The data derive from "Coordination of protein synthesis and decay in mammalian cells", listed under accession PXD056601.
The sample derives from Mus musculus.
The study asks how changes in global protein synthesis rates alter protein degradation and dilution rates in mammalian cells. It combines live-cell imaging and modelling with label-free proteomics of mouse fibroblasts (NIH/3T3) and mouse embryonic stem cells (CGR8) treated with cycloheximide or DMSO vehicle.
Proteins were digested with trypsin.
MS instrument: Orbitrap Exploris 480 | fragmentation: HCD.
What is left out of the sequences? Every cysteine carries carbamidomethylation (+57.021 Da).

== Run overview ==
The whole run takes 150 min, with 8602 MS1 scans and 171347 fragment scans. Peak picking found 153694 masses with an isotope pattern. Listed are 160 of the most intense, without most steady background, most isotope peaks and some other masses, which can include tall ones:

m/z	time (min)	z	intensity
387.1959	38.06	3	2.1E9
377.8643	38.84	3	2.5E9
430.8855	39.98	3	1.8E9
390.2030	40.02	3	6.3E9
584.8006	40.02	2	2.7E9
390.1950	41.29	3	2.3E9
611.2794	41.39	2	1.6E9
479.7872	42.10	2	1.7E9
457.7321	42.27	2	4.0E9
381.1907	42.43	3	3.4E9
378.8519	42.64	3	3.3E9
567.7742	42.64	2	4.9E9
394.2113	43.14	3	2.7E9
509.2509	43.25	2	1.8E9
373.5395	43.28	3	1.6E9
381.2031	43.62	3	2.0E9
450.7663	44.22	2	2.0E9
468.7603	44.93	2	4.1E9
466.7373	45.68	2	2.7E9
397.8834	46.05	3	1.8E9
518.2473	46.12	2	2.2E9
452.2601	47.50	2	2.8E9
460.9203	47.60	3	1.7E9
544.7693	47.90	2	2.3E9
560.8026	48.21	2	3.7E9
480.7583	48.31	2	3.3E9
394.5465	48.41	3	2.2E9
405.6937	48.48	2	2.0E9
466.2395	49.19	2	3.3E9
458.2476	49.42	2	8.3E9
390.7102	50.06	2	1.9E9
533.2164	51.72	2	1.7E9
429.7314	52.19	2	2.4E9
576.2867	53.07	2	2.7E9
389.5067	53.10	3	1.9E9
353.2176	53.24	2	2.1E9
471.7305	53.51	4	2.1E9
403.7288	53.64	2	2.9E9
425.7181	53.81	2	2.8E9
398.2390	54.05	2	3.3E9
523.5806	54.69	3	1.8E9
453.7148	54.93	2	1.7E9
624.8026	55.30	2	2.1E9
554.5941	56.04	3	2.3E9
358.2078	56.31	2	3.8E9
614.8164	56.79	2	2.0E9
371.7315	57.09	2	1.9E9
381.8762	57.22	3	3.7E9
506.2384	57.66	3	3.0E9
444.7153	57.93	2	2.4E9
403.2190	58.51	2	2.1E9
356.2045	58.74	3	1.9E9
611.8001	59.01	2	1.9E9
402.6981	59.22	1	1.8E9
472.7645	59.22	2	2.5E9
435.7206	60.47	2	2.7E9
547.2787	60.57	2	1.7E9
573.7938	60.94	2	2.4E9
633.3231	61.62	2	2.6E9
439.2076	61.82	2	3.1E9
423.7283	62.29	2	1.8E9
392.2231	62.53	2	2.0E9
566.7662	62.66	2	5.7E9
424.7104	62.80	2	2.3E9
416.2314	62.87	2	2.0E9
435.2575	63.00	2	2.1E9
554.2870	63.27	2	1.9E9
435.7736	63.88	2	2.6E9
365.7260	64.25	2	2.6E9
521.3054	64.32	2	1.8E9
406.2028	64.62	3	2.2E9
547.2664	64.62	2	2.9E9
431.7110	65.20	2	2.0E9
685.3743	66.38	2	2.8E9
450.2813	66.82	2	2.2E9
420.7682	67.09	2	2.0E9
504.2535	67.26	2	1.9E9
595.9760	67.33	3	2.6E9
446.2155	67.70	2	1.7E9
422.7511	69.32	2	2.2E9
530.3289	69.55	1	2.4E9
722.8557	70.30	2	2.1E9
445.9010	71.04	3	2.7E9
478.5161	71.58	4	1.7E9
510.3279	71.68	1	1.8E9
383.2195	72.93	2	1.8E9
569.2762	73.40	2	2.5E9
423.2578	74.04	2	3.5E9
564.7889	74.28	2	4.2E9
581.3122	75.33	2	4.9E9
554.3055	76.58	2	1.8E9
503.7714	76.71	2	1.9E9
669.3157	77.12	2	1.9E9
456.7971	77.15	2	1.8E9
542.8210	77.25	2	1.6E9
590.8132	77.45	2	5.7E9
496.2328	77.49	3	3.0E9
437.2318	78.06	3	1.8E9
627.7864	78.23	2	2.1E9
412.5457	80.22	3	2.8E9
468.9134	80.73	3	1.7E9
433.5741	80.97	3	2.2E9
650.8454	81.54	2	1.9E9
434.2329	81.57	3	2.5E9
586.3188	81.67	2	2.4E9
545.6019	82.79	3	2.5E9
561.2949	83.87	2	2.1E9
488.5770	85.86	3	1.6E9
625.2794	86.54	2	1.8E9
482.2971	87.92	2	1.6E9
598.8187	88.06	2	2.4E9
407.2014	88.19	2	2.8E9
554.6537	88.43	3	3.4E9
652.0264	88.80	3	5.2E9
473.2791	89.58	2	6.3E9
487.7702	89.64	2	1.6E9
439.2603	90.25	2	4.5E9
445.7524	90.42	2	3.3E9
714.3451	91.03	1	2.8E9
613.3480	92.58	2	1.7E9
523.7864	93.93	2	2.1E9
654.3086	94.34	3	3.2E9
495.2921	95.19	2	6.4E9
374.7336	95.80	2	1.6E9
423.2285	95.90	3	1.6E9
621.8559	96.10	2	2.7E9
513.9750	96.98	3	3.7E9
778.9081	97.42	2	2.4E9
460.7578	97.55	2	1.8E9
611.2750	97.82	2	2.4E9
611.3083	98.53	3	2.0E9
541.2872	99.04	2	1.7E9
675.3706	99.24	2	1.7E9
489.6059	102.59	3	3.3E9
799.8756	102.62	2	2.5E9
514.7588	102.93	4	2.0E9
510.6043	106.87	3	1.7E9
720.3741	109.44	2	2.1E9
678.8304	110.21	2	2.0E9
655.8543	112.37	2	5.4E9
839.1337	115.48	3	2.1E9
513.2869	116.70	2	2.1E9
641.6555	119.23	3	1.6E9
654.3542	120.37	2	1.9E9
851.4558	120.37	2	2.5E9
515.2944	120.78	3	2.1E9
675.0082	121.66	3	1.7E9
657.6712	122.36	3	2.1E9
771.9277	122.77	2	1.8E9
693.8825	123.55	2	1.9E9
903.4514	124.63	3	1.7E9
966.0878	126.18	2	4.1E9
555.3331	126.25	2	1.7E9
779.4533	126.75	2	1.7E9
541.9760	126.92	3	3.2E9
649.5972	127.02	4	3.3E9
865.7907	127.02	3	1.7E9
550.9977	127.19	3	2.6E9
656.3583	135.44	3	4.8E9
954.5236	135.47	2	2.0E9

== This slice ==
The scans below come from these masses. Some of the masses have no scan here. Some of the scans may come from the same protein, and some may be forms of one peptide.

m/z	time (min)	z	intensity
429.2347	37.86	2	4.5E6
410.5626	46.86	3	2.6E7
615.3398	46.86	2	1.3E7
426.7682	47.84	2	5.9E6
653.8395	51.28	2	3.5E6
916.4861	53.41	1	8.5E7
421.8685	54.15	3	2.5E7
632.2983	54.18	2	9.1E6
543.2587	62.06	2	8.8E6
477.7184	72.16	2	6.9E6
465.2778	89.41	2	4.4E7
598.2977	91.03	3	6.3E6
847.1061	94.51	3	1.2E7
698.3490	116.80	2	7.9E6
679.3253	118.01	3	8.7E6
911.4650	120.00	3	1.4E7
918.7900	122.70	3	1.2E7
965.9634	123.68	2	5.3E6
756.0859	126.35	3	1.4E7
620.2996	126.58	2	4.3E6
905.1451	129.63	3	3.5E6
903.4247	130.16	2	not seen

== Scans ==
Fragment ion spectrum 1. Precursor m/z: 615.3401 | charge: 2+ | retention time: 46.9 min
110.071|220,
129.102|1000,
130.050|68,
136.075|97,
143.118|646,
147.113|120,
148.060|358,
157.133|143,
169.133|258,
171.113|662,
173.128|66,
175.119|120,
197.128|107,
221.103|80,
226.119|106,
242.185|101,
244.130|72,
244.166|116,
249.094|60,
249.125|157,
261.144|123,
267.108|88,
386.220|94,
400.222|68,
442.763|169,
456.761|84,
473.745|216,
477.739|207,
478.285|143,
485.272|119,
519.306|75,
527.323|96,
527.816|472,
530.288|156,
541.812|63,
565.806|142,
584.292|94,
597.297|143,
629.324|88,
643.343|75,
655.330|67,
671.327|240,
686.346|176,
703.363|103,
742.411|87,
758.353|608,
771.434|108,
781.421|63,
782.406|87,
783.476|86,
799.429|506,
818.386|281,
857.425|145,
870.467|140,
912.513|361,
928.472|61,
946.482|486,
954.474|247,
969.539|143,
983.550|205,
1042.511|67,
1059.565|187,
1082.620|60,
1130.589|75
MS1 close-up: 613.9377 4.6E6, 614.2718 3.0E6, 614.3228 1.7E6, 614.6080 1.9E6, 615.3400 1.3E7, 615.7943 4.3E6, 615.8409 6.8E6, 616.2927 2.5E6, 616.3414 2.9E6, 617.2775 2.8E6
Ions assigned: 148.060 y1+ +E; 261.144 y2+ +I; 703.363 y6+; 818.386 y7+ +D; 946.482 y8+ +K; 473.745 y8++; 1059.565 y9+ +I; 530.288 y9++; 565.806 y10++ +A; 171.113 b2+ +VA; 527.323 b5+ +IKD; 783.476 b7+ +KQ; 912.513 b8+ +E; 456.761 b8++; 969.539 b9+ +G; 485.272 b9++; 1082.620 b10+ +I; 541.812 b10++; 130.050 y1-H2O+; 928.472 y8-H2O+; 143.118 a2+; 242.185 internal IK; 244.130 internal KD
Top candidate: VAIKDKQEGIE - secure
Protein: a variant or close relative of DNA-directed RNA polymerase II subunit RPB11 (Polr2j, O08740)

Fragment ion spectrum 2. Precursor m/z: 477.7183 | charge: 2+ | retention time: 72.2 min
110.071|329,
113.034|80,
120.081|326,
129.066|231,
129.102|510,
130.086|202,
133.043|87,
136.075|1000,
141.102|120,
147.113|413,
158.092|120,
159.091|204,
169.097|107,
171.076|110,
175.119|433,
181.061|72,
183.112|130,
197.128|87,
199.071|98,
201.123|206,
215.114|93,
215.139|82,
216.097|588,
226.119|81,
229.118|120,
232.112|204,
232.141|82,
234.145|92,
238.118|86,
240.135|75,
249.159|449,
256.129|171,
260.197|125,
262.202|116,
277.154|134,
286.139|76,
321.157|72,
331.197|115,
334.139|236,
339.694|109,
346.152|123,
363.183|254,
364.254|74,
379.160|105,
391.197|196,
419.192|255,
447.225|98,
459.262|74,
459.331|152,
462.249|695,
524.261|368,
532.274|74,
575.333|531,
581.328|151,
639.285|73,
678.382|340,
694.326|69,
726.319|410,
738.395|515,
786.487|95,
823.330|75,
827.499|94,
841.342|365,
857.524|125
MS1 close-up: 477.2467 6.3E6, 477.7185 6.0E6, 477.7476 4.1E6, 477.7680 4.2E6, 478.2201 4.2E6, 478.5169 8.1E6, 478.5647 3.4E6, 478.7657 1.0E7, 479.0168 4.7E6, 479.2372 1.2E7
Ions assigned: 175.119 y1+ +R; 524.261 y3+ +WY; 639.285 y4+ +D; 726.319 y5+ +S; 841.342 y6+ +D; 229.118 b2+ +LD; 158.092 y1-NH3+; 321.157 y2-NH3+; 823.330 y6-H2O+; 201.123 a2+; 136.075 imm. Y; 159.091 imm. W
Top candidate: LDSDWYR - secure
Protein: SH3 domain-containing protein 19 (Sh3d19, Q91X43)
Likely also present: TNYLVMGR, charge 2, m/z 477.25; its peaks: 216.097 b2+; 232.141 y2+; 379.160 b3+; 462.249 y4+; 575.333 y5+; 738.395 y6+

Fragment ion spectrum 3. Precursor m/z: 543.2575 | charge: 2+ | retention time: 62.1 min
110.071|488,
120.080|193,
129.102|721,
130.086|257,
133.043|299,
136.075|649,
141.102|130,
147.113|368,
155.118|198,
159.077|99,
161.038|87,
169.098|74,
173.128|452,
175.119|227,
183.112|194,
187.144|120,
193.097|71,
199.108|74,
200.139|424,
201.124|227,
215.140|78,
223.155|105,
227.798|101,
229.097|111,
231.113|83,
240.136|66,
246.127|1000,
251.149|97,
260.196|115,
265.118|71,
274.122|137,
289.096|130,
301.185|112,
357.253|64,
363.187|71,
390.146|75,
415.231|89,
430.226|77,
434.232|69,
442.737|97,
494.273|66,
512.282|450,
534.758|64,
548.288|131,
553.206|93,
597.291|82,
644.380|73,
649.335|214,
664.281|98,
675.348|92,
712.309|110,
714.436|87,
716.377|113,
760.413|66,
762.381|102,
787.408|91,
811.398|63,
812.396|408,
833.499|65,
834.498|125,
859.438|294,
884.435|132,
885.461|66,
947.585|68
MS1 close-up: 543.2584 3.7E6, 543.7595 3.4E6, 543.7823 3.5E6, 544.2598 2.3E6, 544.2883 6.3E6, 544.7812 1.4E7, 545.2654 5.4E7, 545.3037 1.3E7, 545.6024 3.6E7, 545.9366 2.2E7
Ions assigned: 147.113 y1+ +K; 260.196 y2+ +I; 548.288 y4+ +CQ; 649.335 y5+ +T; 812.396 y6+ +Y; 274.122 b2+ +CL; 129.102 y1-H2O+; 130.086 y1-NH3+; 133.043 a1+; 246.127 a2+; 390.146 internal TCQ; 553.206 internal YTCQ; 136.075 imm. Y
Top candidate: CLYTCQIK - secure
Protein: Transforming growth factor beta regulator 1 (Tbrg1, Q3UB74)

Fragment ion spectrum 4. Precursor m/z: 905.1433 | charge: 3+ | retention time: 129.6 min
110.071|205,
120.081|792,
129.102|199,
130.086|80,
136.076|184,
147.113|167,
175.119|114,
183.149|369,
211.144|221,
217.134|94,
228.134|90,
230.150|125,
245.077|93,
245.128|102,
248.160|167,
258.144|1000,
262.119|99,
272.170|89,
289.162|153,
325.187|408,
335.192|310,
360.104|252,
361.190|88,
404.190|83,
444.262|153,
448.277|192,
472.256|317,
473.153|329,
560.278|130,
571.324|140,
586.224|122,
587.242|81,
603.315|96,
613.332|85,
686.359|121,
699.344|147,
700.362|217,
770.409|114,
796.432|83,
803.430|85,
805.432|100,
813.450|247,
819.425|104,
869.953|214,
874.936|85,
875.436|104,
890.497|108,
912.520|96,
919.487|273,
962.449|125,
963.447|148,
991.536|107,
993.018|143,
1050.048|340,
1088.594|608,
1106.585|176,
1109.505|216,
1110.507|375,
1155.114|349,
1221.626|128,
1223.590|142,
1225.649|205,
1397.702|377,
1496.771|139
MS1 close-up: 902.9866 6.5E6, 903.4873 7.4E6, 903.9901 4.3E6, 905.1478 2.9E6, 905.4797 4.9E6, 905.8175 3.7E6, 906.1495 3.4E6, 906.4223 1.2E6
Ions assigned: 147.113 y1+ +K; 248.160 y2+ +T; 335.192 y3+ +S; 448.277 y4+ +L; 890.497 y9+; 991.536 y10+ +T; 1088.594 y11+ +P; 1225.649 y12+ +H; 613.332 y12++; 1397.702 y14+ +GD; 1496.771 y15+ +V; 805.432 y16++ +L; 869.953 y17++ +E; 919.487 y18++ +V; 993.018 y19++ +F; 1050.048 y20++ +N; 1106.585 y21++ +L; 1155.114 y22++ +P; 258.144 b3+ +SGI; 129.102 y1-H2O+; 130.086 y1-NH3+; 796.432 y16-H2O++; 230.150 a3+; 183.149 internal PL-CO; 211.144 internal PL; 217.134 internal FP-CO; 228.134 internal LN; 245.128 internal FP; 262.119 internal NF; 325.187 internal PLN; 361.190 internal NFV; 472.256 internal FPLN; 571.324 internal PLNFV; 700.362 internal PLNFVE; 110.071 imm. H; 120.081 imm. F
Top candidate: SGIFPLNFVELVGDHPTSGANILSTK - secure
Protein: SH3 domain-containing protein 19 (Sh3d19, Q91X43)

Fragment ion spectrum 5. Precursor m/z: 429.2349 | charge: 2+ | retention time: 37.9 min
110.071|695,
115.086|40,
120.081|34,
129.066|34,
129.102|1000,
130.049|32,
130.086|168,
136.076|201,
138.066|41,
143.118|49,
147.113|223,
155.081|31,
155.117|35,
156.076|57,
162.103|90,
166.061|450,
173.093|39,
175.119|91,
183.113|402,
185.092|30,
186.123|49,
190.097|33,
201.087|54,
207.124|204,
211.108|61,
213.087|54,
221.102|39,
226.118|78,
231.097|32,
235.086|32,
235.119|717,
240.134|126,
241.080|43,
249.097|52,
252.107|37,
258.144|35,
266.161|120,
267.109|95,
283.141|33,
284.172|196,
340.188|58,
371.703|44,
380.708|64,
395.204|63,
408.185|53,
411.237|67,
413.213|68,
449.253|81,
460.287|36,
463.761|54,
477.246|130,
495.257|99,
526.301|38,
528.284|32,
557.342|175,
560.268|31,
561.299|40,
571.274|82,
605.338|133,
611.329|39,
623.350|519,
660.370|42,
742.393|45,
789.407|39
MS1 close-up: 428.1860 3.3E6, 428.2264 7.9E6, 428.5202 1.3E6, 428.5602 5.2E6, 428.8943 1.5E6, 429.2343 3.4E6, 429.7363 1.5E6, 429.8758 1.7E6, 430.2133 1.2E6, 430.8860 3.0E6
Ions assigned: 147.113 y1+ +K; 284.172 y2+ +H; 413.213 y3+ +E; 526.301 y4+ +L; 623.350 y5+ +P; 380.708 y6++ +H; 235.119 b2+ +PH; 129.102 y1-H2O+; 130.086 y1-NH3+; 266.161 y2-H2O+; 395.204 y3-H2O+; 605.338 y5-H2O+; 742.393 y6-H2O+; 371.703 y6-H2O++; 207.124 a2+; 249.097 internal EH-H2O; 267.109 internal EH; 340.188 internal PLE; 477.246 internal HPLE; 110.071 imm. H
Top candidate: PHPLEHK - secure
Protein: DNA-directed RNA polymerase II subunit RPB11 (Polr2j, O08740)

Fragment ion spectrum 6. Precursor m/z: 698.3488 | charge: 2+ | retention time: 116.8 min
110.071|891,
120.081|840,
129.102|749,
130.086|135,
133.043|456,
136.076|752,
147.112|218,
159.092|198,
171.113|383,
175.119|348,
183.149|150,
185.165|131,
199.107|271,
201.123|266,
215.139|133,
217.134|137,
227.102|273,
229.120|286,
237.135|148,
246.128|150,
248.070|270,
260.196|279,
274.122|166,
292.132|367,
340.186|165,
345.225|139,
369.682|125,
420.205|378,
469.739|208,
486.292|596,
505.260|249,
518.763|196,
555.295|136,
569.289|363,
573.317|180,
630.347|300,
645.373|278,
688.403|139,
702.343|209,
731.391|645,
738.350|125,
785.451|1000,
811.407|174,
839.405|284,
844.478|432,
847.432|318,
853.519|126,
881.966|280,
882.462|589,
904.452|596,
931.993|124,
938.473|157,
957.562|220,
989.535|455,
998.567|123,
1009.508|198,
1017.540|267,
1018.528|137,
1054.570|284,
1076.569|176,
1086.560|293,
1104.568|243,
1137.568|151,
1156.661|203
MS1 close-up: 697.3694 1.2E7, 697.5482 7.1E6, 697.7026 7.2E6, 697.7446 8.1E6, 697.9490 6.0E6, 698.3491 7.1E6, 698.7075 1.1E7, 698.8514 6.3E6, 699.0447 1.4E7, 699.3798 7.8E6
Ions assigned: 292.132 y2+ +CL; 645.373 b5+; 847.432 b7+ +SD; 904.452 b8+ +G; 1017.540 b9+ +L; 1104.568 b10+ +S; 274.122 y2-H2O+; 1086.560 b10-H2O+; 1076.569 a10+; 120.081 imm. F; 133.043 imm. C(cam)
Top candidate: RFLLDSDGLSCL - probable
Protein: Large ribosomal subunit protein mL46 (Mrpl46, Q9EQI8)
Likely also present: TPFQVEHVAQLLTGSPELK, charge 3, m/z 698.71; its peaks: 147.112 y1+; 199.107 b2+; 260.196 y2+; 486.292 y4+; 630.347 y6+; 702.343 b6+; 731.391 y7+; 839.405 b7+; 844.478 y8+; 938.473 b8+; 957.562 y9+; 1009.508 b9+; 1137.568 b10+; 1156.661 y11+

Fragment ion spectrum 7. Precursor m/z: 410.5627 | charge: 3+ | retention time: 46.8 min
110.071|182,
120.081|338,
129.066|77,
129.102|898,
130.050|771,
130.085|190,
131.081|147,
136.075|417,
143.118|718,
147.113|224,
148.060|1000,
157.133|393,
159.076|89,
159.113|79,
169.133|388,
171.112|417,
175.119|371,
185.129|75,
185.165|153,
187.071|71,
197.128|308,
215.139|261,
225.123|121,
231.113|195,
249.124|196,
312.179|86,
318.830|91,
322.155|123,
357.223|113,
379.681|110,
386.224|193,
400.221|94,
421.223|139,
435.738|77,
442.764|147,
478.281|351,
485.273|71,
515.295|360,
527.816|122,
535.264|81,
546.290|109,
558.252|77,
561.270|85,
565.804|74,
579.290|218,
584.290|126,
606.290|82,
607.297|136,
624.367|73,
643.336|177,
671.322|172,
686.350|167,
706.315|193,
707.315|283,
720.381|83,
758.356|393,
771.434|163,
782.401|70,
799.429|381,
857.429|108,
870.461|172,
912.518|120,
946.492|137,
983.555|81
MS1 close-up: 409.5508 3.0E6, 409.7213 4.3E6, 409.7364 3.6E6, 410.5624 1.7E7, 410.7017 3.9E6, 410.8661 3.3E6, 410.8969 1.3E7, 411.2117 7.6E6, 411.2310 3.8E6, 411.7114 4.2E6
The same neutral mass as scan 1, in a different charge state and at about the same time. Recurring here: scan 1's b2+, b8+, b9++, y1+, y8+ and y10++.
Ions assigned: 148.060 y1+ +E; 946.492 y8+; 565.804 y10++ +AI; 171.112 b2+ +VA; 912.518 b8+; 485.273 b9++ +G; 130.050 y1-H2O+; 143.118 a2+
Top candidate: VAIKDKQEGIE - secure
Protein: a variant or close relative of DNA-directed RNA polymerase II subunit RPB11 (Polr2j, O08740)

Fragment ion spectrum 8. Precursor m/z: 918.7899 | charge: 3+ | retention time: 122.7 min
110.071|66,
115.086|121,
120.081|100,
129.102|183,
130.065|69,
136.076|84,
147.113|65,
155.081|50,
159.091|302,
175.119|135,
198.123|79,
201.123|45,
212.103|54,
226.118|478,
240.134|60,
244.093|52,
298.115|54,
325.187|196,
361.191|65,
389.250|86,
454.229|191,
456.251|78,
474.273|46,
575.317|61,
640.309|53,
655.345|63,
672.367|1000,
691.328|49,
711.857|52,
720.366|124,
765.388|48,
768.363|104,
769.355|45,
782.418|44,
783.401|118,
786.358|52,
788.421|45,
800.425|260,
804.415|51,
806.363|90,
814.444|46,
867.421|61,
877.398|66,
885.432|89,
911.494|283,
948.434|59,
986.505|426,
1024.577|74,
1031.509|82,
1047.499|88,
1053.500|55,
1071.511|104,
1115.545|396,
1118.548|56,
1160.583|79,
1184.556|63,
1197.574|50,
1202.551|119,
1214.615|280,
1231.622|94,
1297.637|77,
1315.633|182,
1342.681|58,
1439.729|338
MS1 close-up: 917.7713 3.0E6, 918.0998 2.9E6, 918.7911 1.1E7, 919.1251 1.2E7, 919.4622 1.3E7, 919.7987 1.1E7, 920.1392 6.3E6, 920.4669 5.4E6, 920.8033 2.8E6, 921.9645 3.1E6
Ions assigned: 175.119 y1+ +R; 389.250 y3+ +TL; 575.317 y5+ +GE; 672.367 y6+ +P; 800.425 y7+ +Q; 986.505 y8+ +W; 1115.545 y9+ +E; 1214.615 y10+ +V; 1342.681 y11+ +Q; 1439.729 y12+ +P; 720.366 y12++; 786.358 b7+; 885.432 b8+ +V; 1071.511 b9+ +W; 1202.551 b10+ +M; 1315.633 b11+ +L; 655.345 y6-NH3+; 782.418 y7-H2O+; 783.401 y7-NH3+; 711.857 y12-NH3++; 240.134 b2-H2O+; 867.421 b8-H2O+; 1053.500 b9-H2O+; 155.081 internal PG; 198.123 internal PQ-CO; 226.118 internal PQ; 244.093 internal DQ; 325.187 internal PQV; 454.229 internal PQVE; 640.309 internal PQVEW; 768.363 internal PQVEWQ; 159.091 imm. W
Top candidate: EKLGDQDVWMLPQVEWQPGETLR - secure
Protein: Large ribosomal subunit protein mL46 (Mrpl46, Q9EQI8)

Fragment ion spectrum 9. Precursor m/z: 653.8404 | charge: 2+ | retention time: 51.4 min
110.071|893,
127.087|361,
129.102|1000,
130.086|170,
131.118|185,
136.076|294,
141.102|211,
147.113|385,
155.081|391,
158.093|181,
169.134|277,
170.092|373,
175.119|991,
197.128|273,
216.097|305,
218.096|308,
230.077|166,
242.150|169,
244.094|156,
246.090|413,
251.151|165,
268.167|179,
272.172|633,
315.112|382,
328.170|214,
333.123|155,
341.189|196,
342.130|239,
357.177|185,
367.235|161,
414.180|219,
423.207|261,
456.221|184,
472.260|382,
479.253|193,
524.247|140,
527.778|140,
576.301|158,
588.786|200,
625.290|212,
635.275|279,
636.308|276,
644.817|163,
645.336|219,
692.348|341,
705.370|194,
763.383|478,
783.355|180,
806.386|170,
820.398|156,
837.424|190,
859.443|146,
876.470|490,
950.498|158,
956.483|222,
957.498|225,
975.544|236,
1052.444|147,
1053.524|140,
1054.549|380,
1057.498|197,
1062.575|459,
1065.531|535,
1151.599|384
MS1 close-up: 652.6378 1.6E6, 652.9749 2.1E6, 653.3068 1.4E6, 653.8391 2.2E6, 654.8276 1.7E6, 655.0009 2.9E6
Ions assigned: 147.113 y1+ +K; 837.424 y6+; 950.498 y7+ +L; 1065.531 y8+ +D; 242.150 b2+ +LQ; 357.177 b3+ +D; 129.102 y1-H2O+; 130.086 y1-NH3+; 820.398 y6-NH3+; 588.786 y9-NH3++; 136.076 imm. Y
Top candidate: LQDLENQYRK - probable
Protein: Kinesin-like protein KIF1C (Kif1c, O35071)

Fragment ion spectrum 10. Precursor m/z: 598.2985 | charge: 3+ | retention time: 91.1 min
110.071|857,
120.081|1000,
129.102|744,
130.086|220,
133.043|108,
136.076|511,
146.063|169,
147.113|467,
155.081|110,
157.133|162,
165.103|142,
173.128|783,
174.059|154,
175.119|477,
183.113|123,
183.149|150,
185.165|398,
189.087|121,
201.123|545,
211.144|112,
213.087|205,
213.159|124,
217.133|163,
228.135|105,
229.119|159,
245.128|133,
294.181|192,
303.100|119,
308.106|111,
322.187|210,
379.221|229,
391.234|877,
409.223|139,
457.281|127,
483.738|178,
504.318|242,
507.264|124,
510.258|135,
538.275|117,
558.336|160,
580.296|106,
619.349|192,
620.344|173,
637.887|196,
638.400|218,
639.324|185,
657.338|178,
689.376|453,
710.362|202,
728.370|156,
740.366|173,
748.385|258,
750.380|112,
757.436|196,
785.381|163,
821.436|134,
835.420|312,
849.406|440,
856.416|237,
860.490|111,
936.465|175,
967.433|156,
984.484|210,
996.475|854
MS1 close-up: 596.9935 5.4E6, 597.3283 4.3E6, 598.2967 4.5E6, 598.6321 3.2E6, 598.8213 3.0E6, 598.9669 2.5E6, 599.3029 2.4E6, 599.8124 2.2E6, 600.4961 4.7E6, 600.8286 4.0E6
Ions assigned: 147.113 y1+ +K; 294.181 y2+ +F; 391.234 y3+ +P; 504.318 y4+ +L; 619.349 y5+ +D; 748.385 y6+ +E; 835.420 y7+ +S; 936.465 y8+ +T; 322.187 b3+ +ALH; 409.223 b4+ +S; 657.338 b6+ +FT; 728.370 b7+ +A; 129.102 y1-H2O+; 130.086 y1-NH3+; 538.275 b5-H2O+; 639.324 b6-H2O+; 710.362 b7-H2O+; 157.133 a2+; 110.071 imm. H; 120.081 imm. F
Top candidate: ALHSFTAETSEDLPFK - secure
Protein: SH3 domain-containing protein 19 (Sh3d19, Q91X43)

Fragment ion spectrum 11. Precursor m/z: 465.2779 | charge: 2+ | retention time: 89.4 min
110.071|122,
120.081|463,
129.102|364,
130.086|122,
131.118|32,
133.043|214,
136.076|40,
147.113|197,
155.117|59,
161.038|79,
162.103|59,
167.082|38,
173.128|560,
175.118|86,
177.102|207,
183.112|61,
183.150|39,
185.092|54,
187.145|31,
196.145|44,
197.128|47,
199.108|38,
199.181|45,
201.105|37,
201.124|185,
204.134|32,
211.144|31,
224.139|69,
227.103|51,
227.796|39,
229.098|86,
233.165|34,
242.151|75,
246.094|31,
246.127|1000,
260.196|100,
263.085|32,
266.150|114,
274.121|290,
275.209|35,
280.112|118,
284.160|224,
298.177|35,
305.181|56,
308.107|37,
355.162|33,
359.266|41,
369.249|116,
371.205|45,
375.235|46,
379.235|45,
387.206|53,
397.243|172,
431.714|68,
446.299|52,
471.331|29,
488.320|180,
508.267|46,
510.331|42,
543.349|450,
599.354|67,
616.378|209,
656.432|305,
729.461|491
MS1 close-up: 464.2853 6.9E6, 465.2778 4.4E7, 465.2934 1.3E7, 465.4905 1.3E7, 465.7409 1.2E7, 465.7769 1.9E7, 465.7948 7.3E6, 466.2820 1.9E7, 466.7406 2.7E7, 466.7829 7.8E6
Ions assigned: 147.113 y1+ +K; 260.196 y2+ +I; 359.266 y3+ +V; 446.299 y4+ +S; 543.349 y5+ +P; 656.432 y6+ +I; 274.121 b2+ +CI; 387.206 b3+ +I; 129.102 y1-H2O+; 130.086 y1-NH3+; 133.043 a1+; 246.127 a2+; 266.150 internal PSV-H2O; 284.160 internal PSV; 298.177 internal IPS; 397.243 internal IPSV
Top candidate: CIIPSVIK - secure
Protein: Actin-related protein 10 (Actr10, Q9QZB7)

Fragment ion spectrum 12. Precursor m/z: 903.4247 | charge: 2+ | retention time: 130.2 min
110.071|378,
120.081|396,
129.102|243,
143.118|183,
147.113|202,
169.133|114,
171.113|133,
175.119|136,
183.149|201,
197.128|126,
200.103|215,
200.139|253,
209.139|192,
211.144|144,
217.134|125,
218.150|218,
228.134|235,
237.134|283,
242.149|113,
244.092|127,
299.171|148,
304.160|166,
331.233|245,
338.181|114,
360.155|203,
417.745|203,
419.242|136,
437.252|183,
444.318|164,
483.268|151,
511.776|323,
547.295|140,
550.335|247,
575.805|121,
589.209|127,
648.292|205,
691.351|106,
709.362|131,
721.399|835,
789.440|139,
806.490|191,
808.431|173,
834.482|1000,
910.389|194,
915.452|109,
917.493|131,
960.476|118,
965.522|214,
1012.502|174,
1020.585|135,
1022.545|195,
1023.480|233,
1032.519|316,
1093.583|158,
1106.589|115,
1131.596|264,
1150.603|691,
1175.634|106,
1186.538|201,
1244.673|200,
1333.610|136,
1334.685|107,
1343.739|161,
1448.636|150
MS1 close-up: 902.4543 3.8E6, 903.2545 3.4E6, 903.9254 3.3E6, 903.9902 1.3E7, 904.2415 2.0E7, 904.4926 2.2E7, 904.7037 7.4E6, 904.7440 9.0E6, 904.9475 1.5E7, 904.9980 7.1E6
Ions assigned: 175.119 y1+ +R; 419.242 y3+ +FP; 910.389 y7+; 1023.480 y8+ +L; 1186.538 y9+ +Y; 1333.610 y10+ +F; 1448.636 y11+ +D; 211.144 b2+ +IP; 183.149 a2+; 120.081 imm. F
Top candidate: IPFDFYLCEMAFPR - probable
Protein: Interleukin enhancer-binding factor 2 (Ilf2, Q9CXY6)

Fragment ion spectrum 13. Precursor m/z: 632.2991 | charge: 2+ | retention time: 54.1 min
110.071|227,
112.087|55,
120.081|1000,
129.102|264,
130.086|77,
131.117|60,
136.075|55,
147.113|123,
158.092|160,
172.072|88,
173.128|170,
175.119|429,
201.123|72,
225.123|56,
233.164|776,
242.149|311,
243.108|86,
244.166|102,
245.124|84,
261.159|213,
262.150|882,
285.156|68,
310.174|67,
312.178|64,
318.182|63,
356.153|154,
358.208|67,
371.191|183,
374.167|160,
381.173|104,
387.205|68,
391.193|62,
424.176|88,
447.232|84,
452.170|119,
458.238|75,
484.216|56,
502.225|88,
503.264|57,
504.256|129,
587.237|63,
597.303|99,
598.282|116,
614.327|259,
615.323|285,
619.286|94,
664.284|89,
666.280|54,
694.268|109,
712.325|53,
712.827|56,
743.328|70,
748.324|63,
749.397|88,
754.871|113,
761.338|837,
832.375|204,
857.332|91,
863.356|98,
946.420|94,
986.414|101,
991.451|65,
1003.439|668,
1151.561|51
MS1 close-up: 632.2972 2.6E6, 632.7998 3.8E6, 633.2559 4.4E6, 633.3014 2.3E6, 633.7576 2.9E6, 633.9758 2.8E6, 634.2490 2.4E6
Ions assigned: 147.113 y1+ +K; 310.174 y2+ +Y; 447.232 y3+ +H; 504.256 y4+ +G; 664.284 y5+ +C; 761.338 y6+ +P; 381.173 y6++; 832.375 y7+ +A; 946.420 y8+ +N; 1003.439 y9+ +G; 502.225 y9++; 261.159 b2+ +FL; 318.182 b3+ +G; 503.264 b5+ +NA; 129.102 y1-H2O+; 130.086 y1-NH3+; 986.414 y9-NH3+; 233.164 a2+; 172.072 internal GN; 243.108 internal GNA; 285.156 internal LGN; 452.170 internal PCGH; 110.071 imm. H; 120.081 imm. F; 136.075 imm. Y
Top candidate: FLGNAPCGHYK - secure
Protein: Large ribosomal subunit protein mL46 (Mrpl46, Q9EQI8)

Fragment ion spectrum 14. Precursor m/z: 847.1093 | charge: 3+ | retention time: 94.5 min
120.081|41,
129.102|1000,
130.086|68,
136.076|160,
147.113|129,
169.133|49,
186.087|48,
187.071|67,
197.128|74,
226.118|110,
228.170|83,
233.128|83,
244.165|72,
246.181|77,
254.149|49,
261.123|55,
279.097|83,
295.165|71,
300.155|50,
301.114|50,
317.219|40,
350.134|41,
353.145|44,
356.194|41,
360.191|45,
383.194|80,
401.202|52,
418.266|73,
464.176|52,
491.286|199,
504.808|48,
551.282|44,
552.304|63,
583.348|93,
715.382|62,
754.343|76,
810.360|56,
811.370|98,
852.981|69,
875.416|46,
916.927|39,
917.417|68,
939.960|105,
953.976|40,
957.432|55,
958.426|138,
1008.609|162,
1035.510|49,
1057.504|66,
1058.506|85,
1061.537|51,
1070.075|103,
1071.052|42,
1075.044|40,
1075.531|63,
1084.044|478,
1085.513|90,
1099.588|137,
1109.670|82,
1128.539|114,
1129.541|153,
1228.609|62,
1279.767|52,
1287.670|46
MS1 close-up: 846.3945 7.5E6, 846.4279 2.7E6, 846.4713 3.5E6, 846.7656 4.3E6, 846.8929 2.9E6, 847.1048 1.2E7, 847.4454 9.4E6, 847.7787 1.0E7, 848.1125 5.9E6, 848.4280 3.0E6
Ions assigned: 147.113 y1+ +K; 244.165 y2+ +P; 583.348 y5+ +PEL; 1008.609 y9+; 504.808 y9++; 1109.670 y10+ +T; 1279.767 y12+ +GI; 852.981 y16++; 1070.075 y20++; 187.071 b2+ +EG; 300.155 b3+ +L; 401.202 b4+ +T; 129.102 y1-H2O+; 130.086 y1-NH3+; 383.194 b4-H2O+; 136.076 imm. Y
Top candidate: EGLTPYSSPQEAGITPVTKPELPK - probable
Protein: SH3 domain-containing protein 19 (Sh3d19, Q91X43)

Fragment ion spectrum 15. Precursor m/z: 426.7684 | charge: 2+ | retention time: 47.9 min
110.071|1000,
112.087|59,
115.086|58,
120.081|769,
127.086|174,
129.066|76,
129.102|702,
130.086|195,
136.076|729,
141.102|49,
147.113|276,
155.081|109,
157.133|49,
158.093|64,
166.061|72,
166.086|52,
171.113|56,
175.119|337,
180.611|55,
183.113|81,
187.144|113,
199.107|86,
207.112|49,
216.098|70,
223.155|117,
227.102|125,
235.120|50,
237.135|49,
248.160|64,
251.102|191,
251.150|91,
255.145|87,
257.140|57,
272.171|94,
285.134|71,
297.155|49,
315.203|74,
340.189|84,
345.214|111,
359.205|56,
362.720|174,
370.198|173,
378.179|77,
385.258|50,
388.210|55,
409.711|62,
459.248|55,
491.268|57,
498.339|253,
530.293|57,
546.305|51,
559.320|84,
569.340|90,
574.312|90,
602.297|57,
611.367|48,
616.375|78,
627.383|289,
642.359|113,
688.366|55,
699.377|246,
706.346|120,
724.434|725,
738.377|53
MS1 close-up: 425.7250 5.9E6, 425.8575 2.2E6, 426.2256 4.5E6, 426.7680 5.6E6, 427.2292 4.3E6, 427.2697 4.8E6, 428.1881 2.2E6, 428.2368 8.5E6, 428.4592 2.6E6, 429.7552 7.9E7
Ions assigned: 175.119 y1+ +R; 272.171 y2+ +P; 385.258 y3+ +I; 498.339 y4+ +I; 627.383 y5+ +E; 724.434 y6+ +P; 362.720 y6++; 158.093 y1-NH3+; 255.145 y2-NH3+; 340.189 internal PEI; 112.087 imm. R-NH3
Top candidate: KPEIIPR - secure
Protein: SH3 domain-containing protein 19 (Sh3d19, Q91X43)

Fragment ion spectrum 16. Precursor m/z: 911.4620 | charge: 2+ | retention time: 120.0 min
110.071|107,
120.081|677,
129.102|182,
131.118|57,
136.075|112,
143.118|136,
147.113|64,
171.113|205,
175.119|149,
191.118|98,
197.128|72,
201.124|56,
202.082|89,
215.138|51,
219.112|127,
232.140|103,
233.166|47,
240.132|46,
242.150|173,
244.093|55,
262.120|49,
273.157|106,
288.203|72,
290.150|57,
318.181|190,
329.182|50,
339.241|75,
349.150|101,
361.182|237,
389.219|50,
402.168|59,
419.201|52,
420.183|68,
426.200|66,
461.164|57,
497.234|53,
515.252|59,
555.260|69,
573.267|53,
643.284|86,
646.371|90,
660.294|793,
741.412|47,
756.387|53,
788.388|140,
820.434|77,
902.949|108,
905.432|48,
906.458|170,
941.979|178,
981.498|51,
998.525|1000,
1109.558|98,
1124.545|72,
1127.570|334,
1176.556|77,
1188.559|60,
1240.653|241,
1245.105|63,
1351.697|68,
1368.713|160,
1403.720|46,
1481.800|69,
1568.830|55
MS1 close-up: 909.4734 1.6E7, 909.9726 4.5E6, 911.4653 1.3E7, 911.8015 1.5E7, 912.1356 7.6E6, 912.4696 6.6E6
Ions assigned: none
Top candidate: not identified
Some peaks fit a peptide that may have been co-isolated: VAFASNFLAGDASLQIEPLKPSDEGR, charge 3, m/z 911.47; its peaks: 171.113 b2+; 175.119 y1+; 232.140 y2+; 318.181 b3+; 361.182 y3+; 389.219 b4+; 660.294 y6+; 788.388 y7+; 998.525 y9+; 1127.570 y10+; 1240.653 y11+; 1368.713 y12+; 1481.800 y13+; 1568.830 y14+

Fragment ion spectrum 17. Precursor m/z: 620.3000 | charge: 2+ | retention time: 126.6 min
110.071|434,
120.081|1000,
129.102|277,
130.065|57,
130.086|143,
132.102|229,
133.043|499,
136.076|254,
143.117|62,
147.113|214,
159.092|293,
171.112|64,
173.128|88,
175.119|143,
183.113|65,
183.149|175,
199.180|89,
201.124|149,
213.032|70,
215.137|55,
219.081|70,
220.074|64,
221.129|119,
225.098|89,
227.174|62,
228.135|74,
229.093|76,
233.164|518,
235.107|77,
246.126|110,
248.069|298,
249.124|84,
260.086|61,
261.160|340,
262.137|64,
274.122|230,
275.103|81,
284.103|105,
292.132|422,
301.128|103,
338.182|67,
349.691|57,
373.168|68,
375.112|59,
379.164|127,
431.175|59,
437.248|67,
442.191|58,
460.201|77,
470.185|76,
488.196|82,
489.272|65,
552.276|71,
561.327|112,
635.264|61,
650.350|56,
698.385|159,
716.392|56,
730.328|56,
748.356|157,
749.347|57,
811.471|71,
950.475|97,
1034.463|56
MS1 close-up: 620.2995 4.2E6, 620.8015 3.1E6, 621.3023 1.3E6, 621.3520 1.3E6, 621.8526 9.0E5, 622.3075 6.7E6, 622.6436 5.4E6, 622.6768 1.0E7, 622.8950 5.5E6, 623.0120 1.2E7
Against scan 6, the neutral mass is about 156.10 Da lighter. Recurring here: that scan's y2+. Moved by the same mass: scan 6's b5+ to 489.272 (b4+ here), b8+ to 748.356 (b7+ here).
Ions assigned: 132.102 y1+ +L; 292.132 y2+ +C; 379.164 y3+ +S; 261.160 b2+ +FL; 489.272 b4+ +LD; 748.356 b7+ +SDG; 274.122 y2-H2O+; 233.164 a2+; 260.086 internal SDG; 373.168 internal SDGL; 375.112 internal DSDG; 431.175 internal LDSD; 120.081 imm. F; 133.043 imm. C(cam)
Top candidate: FLLDSDGLSCL - secure
Protein: Large ribosomal subunit protein mL46 (Mrpl46, Q9EQI8)

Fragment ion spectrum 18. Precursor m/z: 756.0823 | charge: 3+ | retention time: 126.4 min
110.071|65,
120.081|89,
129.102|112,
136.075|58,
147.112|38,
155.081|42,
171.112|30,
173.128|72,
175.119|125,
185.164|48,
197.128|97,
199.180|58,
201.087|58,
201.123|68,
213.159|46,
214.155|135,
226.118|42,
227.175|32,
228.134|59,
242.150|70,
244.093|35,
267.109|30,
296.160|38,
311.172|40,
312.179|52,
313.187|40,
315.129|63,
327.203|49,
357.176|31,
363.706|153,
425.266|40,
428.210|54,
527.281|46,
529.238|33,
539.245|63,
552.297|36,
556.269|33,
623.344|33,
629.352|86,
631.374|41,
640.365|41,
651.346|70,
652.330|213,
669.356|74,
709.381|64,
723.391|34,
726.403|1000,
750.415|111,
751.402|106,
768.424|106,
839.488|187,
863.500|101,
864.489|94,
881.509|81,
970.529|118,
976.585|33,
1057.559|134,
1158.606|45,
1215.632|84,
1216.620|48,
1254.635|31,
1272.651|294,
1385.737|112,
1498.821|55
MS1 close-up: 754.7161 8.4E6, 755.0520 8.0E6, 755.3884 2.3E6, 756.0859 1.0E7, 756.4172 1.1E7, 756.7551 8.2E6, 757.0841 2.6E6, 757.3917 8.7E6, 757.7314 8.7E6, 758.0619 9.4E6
Ions assigned: 175.119 y1+ +R; 312.179 y2+ +H; 425.266 y3+ +L; 629.352 y5+ +GF; 726.403 y6+ +P; 363.706 y6++; 839.488 y7+ +L; 970.529 y8+ +M; 1057.559 y9+ +S; 1158.606 y10+ +T; 1215.632 y11+ +G; 1272.651 y12+ +G; 1385.737 y13+ +I; 1498.821 y14+ +I; 242.150 b2+ +QL; 313.187 b3+ +A; 556.269 b5+ +EN; 669.356 b6+ +L; 768.424 b7+ +V; 881.509 b8+ +I; 709.381 y6-NH3+; 1254.635 y12-H2O+; 296.160 b3-NH3+; 539.245 b5-NH3+; 651.346 b6-H2O+; 652.330 b6-NH3+; 751.402 b7-NH3+; 863.500 b8-H2O+; 864.489 b8-NH3+; 976.585 b9-H2O+; 214.155 a2+; 750.415 p-NH3+++; 155.081 internal PG; 171.112 internal IG; 185.164 internal LV-CO; 199.180 internal II-CO; 201.087 internal AE; 213.159 internal LV; 227.175 internal II; 228.134 internal NL; 244.093 internal EN; 315.129 internal AEN; 327.203 internal NLV; 357.176 internal ENL; 552.297 internal PGFLH; 110.071 imm. H; 120.081 imm. F
Top candidate: QLAENLVIIGGTSMLPGFLHR - secure
Protein: Actin-related protein 10 (Actr10, Q9QZB7)

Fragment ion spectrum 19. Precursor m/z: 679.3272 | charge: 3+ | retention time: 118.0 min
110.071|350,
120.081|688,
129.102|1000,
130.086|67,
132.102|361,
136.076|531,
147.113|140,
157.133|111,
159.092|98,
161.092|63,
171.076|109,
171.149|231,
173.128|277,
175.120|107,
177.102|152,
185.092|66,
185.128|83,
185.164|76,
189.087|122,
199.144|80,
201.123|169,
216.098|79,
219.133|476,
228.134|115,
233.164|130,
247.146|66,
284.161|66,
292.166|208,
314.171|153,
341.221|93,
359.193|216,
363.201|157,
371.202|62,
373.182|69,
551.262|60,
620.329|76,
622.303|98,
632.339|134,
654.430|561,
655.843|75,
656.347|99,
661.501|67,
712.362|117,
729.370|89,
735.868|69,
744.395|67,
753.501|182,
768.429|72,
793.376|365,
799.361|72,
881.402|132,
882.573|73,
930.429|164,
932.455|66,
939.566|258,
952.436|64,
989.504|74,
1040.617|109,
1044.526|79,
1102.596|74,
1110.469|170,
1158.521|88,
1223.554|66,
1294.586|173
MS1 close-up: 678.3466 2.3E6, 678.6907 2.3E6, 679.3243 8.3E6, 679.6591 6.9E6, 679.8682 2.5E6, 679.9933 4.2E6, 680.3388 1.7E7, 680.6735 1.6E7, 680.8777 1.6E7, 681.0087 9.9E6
Ions assigned: 132.102 y1+ +I; 219.133 y2+ +S; 793.376 y7+; 292.166 b2+ +YK; 363.201 b3+ +A; 622.303 b11++; 735.868 b13++ +LN; 201.123 y2-H2O+; 110.071 imm. H; 136.076 imm. Y
Top candidate: YKAISDELDHALNDMTSI - probable
Protein: Tropomyosin alpha-3 chain (Tpm3, P21107)

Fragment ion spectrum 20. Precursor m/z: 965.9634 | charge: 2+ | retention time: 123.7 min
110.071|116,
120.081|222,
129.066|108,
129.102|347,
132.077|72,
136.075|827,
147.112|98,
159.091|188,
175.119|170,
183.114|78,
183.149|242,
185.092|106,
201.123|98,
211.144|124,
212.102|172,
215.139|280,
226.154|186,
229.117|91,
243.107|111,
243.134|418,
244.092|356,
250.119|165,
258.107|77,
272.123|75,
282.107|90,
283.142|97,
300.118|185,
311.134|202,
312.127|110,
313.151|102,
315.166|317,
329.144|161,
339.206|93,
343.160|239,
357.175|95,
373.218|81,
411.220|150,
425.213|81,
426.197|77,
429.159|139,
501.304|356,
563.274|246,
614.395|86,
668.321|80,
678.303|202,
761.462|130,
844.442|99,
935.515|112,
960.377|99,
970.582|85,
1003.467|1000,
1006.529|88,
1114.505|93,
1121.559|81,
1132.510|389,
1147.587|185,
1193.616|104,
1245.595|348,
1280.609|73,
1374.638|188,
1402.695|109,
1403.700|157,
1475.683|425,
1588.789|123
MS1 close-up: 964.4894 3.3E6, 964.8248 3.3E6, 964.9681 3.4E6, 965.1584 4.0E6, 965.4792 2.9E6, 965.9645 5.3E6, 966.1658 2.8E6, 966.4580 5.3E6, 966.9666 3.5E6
Ions assigned: 175.119 y1+ +R; 563.274 y4+ +AWM; 678.303 y5+ +D; 1003.467 y8+ +PID; 1132.510 y9+ +E; 1245.595 y10+ +L; 1374.638 y11+ +E; 1475.683 y12+ +T; 129.066 b2+ +AG; 244.092 b3+ +D; 343.160 b4+ +V; 1114.505 y9-H2O+; 668.321 b7-H2O+; 315.166 a4+; 272.123 internal GDV; 159.091 imm. W
Top candidate: AGDVITELEPIDDAWMR - secure
Protein: SH3 domain-containing protein 19 (Sh3d19, Q91X43)

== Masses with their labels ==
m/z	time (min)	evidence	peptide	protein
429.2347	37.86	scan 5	PHPLEHK	Polr2j
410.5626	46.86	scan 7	VAIKDKQEGIE	a variant or close relative of Polr2j
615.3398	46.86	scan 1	VAIKDKQEGIE	a variant or close relative of Polr2j
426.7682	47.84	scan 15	KPEIIPR	Sh3d19
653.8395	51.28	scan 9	LQDLENQYRK	Kif1c
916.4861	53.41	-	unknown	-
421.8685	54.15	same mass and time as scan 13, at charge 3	FLGNAPCGHYK	Mrpl46
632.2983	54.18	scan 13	FLGNAPCGHYK	Mrpl46
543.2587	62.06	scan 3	CLYTCQIK	Tbrg1
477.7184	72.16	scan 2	LDSDWYR	Sh3d19
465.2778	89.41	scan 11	CIIPSVIK	Actr10
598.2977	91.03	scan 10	ALHSFTAETSEDLPFK	Sh3d19
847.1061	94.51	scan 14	EGLTPYSSPQEAGITPVTKPELPK	Sh3d19
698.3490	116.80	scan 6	RFLLDSDGLSCL	Mrpl46
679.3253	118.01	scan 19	YKAISDELDHALNDMTSI	Tpm3
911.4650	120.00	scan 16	unknown	-
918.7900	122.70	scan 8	EKLGDQDVWMLPQVEWQPGETLR	Mrpl46
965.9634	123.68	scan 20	AGDVITELEPIDDAWMR	Sh3d19
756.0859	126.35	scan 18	QLAENLVIIGGTSMLPGFLHR	Actr10
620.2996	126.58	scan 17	FLLDSDGLSCL	Mrpl46
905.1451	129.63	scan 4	SGIFPLNFVELVGDHPTSGANILSTK	Sh3d19
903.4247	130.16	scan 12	IPFDFYLCEMAFPR	Ilf2

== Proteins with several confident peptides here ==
- Scans 1, 5 and 7: 2 peptides of DNA-directed RNA polymerase II subunit RPB11 (Polr2j, O08740) or of its close relatives.
- Scans 2, 4, 10, 14, 15 and 20: 6 peptides of SH3 domain-containing protein 19 (Sh3d19, Q91X43). These scans cover residues 34-40, 82-105, 616-641, 667-682, 693-699 and 752-768 of its 789 residues.
- Scans 6, 8, 13 and 17: 4 peptides of Large ribosomal subunit protein mL46 (Mrpl46, Q9EQI8). These scans cover residues 161-183, 202-212 and 272-283 of its 283 residues.
- Scans 11 and 18: 2 peptides of Actin-related protein 10 (Actr10, Q9QZB7). These scans cover residues 37-44 and 298-318 of its 417 residues.